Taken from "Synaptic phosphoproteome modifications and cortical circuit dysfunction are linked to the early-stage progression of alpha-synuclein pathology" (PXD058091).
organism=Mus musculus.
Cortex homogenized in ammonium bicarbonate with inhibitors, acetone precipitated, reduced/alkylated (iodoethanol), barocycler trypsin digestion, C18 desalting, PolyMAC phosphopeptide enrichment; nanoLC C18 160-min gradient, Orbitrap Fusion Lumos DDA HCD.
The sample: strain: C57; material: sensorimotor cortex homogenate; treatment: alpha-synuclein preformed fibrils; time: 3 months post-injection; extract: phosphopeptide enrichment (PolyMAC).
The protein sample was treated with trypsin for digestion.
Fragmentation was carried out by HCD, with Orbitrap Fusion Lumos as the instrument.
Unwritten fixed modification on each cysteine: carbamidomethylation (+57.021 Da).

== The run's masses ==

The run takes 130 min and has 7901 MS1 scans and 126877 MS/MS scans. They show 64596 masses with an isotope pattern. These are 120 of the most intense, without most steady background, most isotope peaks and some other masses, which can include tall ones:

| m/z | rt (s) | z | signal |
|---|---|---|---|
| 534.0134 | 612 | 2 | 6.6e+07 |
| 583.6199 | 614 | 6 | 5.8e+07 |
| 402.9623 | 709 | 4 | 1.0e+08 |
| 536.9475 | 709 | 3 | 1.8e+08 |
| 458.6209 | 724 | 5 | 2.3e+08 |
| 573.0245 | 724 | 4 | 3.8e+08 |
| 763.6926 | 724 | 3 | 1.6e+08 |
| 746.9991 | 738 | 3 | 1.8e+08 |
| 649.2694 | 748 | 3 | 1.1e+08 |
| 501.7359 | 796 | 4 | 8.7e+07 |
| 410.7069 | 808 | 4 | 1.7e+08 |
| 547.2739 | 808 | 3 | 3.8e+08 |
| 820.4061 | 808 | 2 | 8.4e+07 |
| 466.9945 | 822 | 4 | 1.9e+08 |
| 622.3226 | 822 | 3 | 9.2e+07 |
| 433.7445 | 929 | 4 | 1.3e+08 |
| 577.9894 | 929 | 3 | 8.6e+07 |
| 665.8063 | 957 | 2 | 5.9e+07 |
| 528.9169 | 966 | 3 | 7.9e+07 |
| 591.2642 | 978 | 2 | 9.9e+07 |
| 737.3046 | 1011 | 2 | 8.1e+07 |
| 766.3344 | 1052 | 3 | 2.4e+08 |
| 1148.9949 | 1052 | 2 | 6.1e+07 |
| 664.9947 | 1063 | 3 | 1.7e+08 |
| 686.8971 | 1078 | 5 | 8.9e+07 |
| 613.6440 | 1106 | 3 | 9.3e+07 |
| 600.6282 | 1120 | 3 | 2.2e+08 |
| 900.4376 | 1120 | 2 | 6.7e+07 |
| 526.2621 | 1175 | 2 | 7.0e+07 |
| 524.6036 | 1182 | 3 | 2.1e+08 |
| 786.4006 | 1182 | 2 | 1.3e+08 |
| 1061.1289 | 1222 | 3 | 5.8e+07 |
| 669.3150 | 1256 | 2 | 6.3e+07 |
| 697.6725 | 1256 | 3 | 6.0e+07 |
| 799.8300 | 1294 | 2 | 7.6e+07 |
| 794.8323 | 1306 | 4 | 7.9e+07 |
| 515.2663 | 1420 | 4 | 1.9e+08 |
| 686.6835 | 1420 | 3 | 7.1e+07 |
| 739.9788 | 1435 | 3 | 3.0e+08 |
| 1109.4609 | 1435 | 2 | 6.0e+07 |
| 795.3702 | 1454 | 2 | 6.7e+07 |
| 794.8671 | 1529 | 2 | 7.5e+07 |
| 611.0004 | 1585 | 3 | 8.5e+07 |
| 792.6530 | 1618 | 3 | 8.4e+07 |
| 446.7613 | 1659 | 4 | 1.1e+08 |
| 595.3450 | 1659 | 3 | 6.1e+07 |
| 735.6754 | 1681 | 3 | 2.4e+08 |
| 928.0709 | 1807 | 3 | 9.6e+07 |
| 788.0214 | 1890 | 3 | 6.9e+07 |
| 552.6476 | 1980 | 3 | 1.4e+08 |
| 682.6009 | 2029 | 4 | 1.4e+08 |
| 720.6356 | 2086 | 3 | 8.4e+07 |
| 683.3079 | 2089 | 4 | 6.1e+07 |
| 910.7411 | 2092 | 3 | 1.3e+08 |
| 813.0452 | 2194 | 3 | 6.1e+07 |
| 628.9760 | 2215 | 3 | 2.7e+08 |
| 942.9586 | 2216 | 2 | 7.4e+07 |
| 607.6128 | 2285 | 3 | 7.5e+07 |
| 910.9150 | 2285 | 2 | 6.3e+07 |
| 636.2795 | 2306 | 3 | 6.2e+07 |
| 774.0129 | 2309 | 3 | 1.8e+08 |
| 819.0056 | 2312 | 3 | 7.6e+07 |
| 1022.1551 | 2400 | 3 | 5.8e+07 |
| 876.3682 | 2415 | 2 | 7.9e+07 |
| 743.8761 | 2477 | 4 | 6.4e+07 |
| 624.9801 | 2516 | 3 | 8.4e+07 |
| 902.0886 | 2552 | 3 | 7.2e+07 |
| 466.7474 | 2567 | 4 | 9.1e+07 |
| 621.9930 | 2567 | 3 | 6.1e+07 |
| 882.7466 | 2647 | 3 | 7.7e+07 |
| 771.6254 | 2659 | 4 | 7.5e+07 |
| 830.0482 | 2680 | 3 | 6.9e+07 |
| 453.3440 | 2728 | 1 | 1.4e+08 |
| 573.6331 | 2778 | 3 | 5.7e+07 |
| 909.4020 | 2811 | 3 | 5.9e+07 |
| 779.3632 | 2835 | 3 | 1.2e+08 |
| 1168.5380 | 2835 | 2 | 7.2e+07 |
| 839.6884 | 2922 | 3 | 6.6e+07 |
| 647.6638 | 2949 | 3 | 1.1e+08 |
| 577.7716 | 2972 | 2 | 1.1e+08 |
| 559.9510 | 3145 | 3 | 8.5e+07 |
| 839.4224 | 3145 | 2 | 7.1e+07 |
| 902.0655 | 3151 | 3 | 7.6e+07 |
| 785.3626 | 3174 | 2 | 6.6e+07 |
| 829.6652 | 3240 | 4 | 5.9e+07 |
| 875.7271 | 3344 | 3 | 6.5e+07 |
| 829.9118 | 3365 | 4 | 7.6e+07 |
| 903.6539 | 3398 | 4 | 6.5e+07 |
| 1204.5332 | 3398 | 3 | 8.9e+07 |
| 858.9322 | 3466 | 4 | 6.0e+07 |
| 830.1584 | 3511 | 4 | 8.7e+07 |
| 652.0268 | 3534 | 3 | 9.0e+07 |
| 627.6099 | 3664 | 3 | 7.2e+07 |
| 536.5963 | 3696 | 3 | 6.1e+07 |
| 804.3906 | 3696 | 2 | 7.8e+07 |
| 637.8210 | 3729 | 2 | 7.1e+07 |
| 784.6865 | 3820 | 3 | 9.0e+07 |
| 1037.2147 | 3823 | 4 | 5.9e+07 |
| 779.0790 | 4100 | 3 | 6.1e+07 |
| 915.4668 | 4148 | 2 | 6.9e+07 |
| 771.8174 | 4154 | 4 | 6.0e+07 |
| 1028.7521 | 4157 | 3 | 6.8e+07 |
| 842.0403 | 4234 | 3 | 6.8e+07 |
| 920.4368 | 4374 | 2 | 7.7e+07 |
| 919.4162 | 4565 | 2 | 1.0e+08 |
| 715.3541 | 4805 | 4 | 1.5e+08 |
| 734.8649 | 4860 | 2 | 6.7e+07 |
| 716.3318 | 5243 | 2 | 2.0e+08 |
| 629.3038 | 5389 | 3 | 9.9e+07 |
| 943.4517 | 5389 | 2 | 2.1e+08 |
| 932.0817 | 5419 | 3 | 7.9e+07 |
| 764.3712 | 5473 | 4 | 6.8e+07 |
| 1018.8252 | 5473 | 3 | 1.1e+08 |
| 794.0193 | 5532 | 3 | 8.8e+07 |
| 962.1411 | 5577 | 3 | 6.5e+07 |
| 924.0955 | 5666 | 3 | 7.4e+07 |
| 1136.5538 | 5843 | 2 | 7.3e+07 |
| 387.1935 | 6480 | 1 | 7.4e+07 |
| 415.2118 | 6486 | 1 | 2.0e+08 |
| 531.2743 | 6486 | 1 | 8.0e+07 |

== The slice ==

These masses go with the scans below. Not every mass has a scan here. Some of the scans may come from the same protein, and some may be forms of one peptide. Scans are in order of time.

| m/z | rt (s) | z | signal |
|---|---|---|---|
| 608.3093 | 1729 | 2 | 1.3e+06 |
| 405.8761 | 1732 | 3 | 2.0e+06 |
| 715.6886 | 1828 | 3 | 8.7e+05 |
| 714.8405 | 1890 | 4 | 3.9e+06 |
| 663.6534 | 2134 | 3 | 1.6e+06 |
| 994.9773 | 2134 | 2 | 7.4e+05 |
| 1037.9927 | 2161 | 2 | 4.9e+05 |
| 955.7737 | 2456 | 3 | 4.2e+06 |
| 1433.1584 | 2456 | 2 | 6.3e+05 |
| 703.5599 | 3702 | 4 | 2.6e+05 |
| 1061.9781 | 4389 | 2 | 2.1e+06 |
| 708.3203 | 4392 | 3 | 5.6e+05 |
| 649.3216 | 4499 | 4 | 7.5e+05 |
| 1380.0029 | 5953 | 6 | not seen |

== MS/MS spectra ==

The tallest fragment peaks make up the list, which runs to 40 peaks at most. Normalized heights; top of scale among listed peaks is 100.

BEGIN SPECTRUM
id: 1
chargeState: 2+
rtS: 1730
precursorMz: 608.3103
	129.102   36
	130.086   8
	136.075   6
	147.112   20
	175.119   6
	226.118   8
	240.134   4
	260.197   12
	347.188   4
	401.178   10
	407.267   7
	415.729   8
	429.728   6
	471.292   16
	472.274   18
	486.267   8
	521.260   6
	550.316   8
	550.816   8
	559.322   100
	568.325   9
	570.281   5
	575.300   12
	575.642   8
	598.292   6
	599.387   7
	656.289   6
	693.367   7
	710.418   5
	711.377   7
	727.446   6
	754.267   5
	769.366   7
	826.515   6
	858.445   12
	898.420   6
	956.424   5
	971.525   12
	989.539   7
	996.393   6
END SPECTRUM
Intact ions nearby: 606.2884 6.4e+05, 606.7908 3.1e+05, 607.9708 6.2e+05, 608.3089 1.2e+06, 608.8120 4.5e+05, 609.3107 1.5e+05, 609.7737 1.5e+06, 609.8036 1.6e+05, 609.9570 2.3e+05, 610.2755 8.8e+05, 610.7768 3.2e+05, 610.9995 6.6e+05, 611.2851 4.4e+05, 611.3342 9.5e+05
Best candidate: REDS[+79.9663]KLFLK
Assignment confidence: 0.99
Protein: Large neutral amino acids transporter small subunit 4 (Slc43a2, Q8CGA3)
Explained peaks: 129.102 (y1-H2O), 130.086 (y1-NH3), 147.112 (y1), 260.197 (y2), 401.178 (b3), 407.267 (y3), 429.728 (b7-H3PO4++), 486.267 (b8-H3PO4++), 559.322 (prec-H3PO4++), 598.292 (b5-H3PO4), 711.377 (b6-H3PO4), 858.445 (b7-H3PO4), 956.424 (b7), 971.525 (b8-H3PO4)

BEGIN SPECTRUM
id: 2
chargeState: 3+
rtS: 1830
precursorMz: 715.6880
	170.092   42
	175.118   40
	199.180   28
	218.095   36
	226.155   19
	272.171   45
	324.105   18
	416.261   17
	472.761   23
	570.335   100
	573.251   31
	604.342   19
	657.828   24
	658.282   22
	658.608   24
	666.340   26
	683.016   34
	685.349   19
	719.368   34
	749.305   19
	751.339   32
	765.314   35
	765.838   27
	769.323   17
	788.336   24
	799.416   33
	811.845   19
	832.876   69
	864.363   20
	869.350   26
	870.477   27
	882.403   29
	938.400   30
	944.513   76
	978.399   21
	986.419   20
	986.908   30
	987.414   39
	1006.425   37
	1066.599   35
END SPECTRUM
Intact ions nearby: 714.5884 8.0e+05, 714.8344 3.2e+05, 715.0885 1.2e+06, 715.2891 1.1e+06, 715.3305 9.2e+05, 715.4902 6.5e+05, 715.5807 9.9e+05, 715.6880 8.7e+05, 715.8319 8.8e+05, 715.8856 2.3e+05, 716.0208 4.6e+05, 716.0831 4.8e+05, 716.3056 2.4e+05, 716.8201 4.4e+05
Best candidate: RS[+79.9663]PTENVNTPVGKDPGLAGR
Assignment confidence: 0.80
Also possible: RSPT[+79.9663]ENVNTPVGKDPGLAGR - 0.10
The site of the modification is ambiguous.
Protein: MAP kinase-activating death domain protein (Madd, Q80U28)
Explained peaks for the leading candidate: 175.118 (y1), 324.105 (b2), 416.261 (y4), 570.335 (y6), 658.282 (b12-NH3++), 864.363 (b7), 870.477 (y9), 978.399 (b8), 1066.599 (y11)

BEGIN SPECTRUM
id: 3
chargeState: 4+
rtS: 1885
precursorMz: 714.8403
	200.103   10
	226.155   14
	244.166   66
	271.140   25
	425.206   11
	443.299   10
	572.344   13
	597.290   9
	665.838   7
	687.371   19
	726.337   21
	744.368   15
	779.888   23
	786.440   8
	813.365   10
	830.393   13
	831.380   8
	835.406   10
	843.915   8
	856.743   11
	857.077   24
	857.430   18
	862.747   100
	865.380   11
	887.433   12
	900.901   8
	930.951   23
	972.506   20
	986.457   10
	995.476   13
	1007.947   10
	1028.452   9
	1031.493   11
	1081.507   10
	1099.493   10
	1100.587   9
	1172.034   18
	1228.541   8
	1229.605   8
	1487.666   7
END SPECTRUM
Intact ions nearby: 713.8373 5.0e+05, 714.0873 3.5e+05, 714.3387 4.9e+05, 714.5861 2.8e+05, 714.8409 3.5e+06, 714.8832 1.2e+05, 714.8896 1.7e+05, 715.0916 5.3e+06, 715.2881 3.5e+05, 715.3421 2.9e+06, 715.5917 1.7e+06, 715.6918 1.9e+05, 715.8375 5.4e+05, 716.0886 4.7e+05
Best candidate: AAQPPTETAESSQAEEEKDAVDEAKPK
Assignment confidence: 0.99
Protein: Neuromodulin (Gap43, P06837)
Explained peaks: 200.103 (AQ internal), 226.155 (y2-H2O), 244.166 (y2), 271.140 (b3), 425.206 (PPTE internal), 443.299 (y4), 572.344 (y5), 597.290 (PPTETA internal), 687.371 (y6), 744.368 (y13++), 779.888 (y14++), 786.440 (y7), 830.393 (y23+++), 835.406 (y15-NH3++), 843.915 (y15++), 862.747 (y24+++), 887.433 (y16++), 930.951 (y17++), 972.506 (y9), 986.457 (y18-H2O++), 995.476 (y18++), 1081.507 (y20++), 1100.587 (y10)

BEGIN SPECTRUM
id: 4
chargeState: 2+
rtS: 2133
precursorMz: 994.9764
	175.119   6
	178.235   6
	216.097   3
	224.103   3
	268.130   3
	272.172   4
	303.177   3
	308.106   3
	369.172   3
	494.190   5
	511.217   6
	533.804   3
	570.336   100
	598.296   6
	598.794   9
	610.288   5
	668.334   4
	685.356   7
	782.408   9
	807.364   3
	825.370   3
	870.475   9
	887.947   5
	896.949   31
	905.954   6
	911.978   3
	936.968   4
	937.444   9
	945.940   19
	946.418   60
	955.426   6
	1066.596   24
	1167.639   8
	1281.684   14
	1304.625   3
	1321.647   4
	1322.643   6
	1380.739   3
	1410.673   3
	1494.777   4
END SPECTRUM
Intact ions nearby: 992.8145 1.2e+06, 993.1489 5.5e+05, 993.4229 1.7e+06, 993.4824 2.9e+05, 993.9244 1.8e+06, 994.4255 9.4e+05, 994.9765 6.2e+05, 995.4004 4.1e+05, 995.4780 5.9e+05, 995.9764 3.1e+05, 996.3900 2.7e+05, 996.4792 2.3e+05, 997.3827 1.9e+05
Best candidate: S[+79.9663]PTENVNTPVGKDPGLAGR
Assignment confidence: 0.95
Protein: MAP kinase-activating death domain protein (Madd, Q80U28)
Explained peaks: 175.119 (y1), 216.097 (NT internal), 268.130 (b3-H3PO4), 303.177 (y3), 511.217 (b5-H3PO4), 533.804 (y11++), 570.336 (y6), 610.288 (b6-H3PO4), 668.334 (y7-NH3), 685.356 (y7), 825.370 (b8-H3PO4), 870.475 (y9), 1066.596 (y11), 1167.639 (y12), 1281.684 (y13), 1321.647 (b13-H3PO4), 1322.643 (b13-H3PO4 isotope), 1380.739 (y14), 1494.777 (y15)

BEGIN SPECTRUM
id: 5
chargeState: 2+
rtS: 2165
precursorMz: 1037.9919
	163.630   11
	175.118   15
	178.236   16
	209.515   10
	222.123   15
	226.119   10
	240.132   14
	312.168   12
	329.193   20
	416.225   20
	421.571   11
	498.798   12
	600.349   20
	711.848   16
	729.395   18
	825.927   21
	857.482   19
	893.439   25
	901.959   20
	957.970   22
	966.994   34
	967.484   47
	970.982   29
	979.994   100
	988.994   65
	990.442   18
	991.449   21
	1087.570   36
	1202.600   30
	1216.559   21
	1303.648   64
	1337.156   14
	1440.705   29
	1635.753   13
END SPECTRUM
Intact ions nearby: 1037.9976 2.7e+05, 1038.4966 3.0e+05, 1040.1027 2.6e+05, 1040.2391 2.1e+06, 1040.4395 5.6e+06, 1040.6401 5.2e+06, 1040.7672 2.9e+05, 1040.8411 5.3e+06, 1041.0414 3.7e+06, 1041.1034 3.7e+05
Best candidate: GVTS[+79.9663]PLHTDTEKEAISPGR
Assignment confidence: 0.70
Also possible: GVT[+79.9663]SPLHTDTEKEAISPGR - 0.30
The site of the modification is ambiguous.
Protein: NHS-like protein 2 (Nhsl2, B1AXH1)
Explained peaks for the leading candidate: 175.118 (y1), 240.132 (b3-H2O), 312.168 (y3-NH3), 329.193 (y3), 416.225 (y4), 600.349 (y6), 711.848 (y13-H2O++), 729.395 (y7), 825.927 (y15++), 857.482 (y8), 1087.570 (y10), 1202.600 (y11), 1303.648 (y12), 1440.705 (y13)

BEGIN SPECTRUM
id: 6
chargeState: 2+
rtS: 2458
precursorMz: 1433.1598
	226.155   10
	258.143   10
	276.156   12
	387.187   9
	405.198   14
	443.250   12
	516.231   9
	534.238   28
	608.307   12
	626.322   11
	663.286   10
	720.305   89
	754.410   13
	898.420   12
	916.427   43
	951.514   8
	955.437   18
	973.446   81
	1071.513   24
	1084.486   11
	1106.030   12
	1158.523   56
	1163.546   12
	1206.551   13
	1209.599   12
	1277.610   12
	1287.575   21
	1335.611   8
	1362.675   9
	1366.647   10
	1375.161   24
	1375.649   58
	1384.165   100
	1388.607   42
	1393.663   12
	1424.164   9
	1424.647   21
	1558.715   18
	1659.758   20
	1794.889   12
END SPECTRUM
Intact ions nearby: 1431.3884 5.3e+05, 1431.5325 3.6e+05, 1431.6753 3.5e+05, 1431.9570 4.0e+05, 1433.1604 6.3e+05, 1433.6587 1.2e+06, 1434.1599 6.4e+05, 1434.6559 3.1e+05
Best candidate: LTVENS[+79.9663]PKQETGITEGQGPVGEEEEK
Assignment confidence: 0.98
Protein: Density-regulated protein (Denr, Q9CQJ6)
Explained peaks: 226.155 (PK internal), 258.143 (y2-H2O), 276.156 (y2), 387.187 (y3-H2O), 405.198 (y3), 443.250 (b4), 516.231 (y4-H2O), 534.238 (y4), 626.322 (b6-H3PO4), 663.286 (y5), 720.305 (y6), 898.420 (y8-H2O), 916.427 (y8), 955.437 (y9-H2O), 973.446 (y9), 1071.513 (y20++), 1084.486 (y10-NH3), 1106.030 (y21-H3PO4++), 1158.523 (y11), 1206.551 (b10), 1209.599 (b11-H3PO4), 1287.575 (y12), 1384.165 (prec-H3PO4++), 1388.607 (y13), 1424.164 (prec-H2O++), 1424.647 (prec-NH3++), 1558.715 (y15), 1659.758 (y16), 1794.889 (b17-H3PO4)

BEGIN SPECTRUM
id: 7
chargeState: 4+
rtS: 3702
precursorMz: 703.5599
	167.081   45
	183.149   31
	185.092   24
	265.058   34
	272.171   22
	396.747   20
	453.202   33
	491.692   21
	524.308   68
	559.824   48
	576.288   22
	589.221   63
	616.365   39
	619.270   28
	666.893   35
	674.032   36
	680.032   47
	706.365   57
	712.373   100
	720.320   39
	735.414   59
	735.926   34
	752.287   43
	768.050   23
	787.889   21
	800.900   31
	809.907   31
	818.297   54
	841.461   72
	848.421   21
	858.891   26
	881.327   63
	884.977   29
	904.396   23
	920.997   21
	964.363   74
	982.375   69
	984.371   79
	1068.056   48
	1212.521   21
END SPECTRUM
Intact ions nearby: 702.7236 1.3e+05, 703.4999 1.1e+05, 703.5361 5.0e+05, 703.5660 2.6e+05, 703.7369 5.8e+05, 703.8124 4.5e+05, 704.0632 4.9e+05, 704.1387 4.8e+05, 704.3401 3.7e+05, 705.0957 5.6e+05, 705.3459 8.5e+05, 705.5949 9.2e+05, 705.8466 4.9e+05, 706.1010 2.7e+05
Best candidate: SRDDDYETIAMS[+79.9663]TMHTDVSKTSLK
Assignment confidence: 0.25
Also possible: SRDDDYETIAMSTMHTDVS[+79.9663]KTSLK - 0.10; SRDDDYETIAMSTMHTDVSKTS[+79.9663]LK - 0.10; SRDDDYETIAMST[+79.9663]MHTDVSKTSLK - 0.05; another sequence or form - 0.50
The site of the modification is ambiguous.
Protein: Neuropeptide Y receptor type 1 (Npy1r, Q04573), if the peptide is right
Explained peaks for the leading candidate: 491.692 (b8++), 589.221 (b5), 752.287 (b6), 809.907 (y15-H3PO4++), 858.891 (y15++), 881.327 (b7), 964.363 (b8-H2O), 982.375 (b8)

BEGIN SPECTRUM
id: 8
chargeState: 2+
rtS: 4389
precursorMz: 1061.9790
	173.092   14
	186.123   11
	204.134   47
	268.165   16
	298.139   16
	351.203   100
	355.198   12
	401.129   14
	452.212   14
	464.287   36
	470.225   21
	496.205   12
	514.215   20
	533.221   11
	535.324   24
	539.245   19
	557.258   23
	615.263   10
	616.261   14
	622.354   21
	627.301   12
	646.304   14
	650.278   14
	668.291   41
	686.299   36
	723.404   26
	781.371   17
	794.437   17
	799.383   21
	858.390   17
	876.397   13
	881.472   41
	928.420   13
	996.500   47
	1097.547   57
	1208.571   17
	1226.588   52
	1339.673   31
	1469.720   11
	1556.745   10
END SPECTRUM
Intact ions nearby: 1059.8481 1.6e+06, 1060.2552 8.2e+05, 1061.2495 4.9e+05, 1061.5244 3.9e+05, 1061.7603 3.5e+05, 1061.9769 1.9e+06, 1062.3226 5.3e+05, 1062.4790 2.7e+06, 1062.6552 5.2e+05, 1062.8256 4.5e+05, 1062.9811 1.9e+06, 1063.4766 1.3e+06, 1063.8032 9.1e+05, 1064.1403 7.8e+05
Best candidate: ATLSDS[+79.9663]EIETN[+0.9840]SATSAIFGK
Assignment confidence: 0.90
Protein: MAP kinase-activating death domain protein (Madd, Q80U28)
Explained peaks: 173.092 (b2), 186.123 (y2-H2O), 204.134 (y2), 268.165 (b3-H2O), 351.203 (y3), 355.198 (b4-H2O), 464.287 (y4), 470.225 (b5-H2O), 535.324 (y5), 557.258 (b6-H3PO4), 622.354 (y6), 686.299 (b7-H3PO4), 723.404 (y7), 794.437 (y8), 799.383 (b8-H3PO4), 881.472 (y9), 928.420 (b9-H3PO4), 996.500 (y10), 1097.547 (y11), 1208.571 (y12-H2O), 1226.588 (y12), 1339.673 (y13)

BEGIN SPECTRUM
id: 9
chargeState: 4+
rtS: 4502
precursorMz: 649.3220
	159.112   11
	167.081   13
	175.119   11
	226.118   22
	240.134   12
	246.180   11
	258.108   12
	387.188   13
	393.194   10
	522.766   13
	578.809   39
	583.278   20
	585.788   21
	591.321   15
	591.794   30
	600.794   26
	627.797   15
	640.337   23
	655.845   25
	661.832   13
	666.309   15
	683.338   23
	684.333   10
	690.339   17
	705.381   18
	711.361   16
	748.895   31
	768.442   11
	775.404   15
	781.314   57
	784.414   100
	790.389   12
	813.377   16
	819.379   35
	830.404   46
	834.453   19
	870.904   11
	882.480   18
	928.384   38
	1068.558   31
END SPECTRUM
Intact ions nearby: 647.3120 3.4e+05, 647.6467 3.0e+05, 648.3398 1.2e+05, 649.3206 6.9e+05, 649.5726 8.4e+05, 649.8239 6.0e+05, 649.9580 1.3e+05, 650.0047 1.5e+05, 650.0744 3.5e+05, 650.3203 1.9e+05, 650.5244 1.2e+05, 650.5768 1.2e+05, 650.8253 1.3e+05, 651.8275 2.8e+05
Best candidate: S[+79.9663]LKEENFVASVELWNKHQEVK
Assignment confidence: 0.99
Protein: MAP kinase-activating death domain protein (Madd, Q80U28)
Explained peaks: 246.180 (y2), 258.108 (QE internal), 387.188 (KEE internal), 591.321 (y9++), 640.337 (y5), 655.845 (y10++), 683.338 (b6-H3PO4), 705.381 (y11++), 748.895 (y12++), 768.442 (y6), 775.404 (y13-H2O++), 781.314 (b6), 784.414 (y13++), 830.404 (b7-H3PO4), 882.480 (y7), 928.384 (b7), 1068.558 (y8)

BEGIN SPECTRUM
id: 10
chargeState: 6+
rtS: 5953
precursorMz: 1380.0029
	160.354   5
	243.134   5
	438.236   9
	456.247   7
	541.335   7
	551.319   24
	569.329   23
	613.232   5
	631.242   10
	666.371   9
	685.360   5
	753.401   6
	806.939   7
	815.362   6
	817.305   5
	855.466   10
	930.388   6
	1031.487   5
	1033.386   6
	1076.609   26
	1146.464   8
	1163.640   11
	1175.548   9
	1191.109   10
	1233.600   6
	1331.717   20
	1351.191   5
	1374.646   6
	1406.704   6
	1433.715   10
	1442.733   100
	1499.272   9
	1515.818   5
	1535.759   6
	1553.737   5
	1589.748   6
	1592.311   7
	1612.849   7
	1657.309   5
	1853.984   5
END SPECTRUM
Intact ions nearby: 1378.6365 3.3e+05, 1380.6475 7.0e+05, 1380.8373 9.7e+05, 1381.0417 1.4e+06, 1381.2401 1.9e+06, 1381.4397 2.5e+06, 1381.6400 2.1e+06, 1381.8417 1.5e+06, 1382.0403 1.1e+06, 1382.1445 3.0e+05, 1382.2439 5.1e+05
Best candidate: no reliable match

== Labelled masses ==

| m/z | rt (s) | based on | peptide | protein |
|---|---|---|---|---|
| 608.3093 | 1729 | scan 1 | REDS[+79.9663]KLFLK | Slc43a2 |
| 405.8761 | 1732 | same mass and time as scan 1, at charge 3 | REDS[+79.9663]KLFLK | Slc43a2 |
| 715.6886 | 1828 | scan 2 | RS[+79.9663]PTENVNTPVGKDPGLAGR (site uncertain) | Madd |
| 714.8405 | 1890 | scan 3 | AAQPPTETAESSQAEEEKDAVDEAKPK | Gap43 |
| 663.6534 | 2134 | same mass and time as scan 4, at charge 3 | S[+79.9663]PTENVNTPVGKDPGLAGR | Madd |
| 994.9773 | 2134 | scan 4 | S[+79.9663]PTENVNTPVGKDPGLAGR | Madd |
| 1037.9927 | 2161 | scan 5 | GVTS[+79.9663]PLHTDTEKEAISPGR (site uncertain) | Nhsl2 |
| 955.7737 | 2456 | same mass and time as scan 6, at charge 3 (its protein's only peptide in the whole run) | LTVENS[+79.9663]PKQETGITEGQGPVGEEEEK | Denr (rests on one peptide) |
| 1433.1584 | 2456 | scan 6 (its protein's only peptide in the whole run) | LTVENS[+79.9663]PKQETGITEGQGPVGEEEEK | Denr (rests on one peptide) |
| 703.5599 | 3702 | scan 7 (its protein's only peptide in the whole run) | SRDDDYETIAMS[+79.9663]TMHTDVSKTSLK (only a guess) | Npy1r, if the peptide is right (rests on one peptide) |
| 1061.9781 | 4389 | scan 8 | ATLSDS[+79.9663]EIETN[+0.9840]SATSAIFGK | Madd |
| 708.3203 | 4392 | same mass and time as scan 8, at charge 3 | ATLSDS[+79.9663]EIETN[+0.9840]SATSAIFGK | Madd |
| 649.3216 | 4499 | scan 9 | S[+79.9663]LKEENFVASVELWNKHQEVK | Madd |
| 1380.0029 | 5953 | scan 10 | not assigned | - |

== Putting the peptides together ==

- Scans 2, 4, 8 and 9: 4 peptides of MAP kinase-activating death domain protein (Madd, Q80U28). These scans cover residues 1057-1076, 1109-1129 and 1234-1253 of its 1577 residues.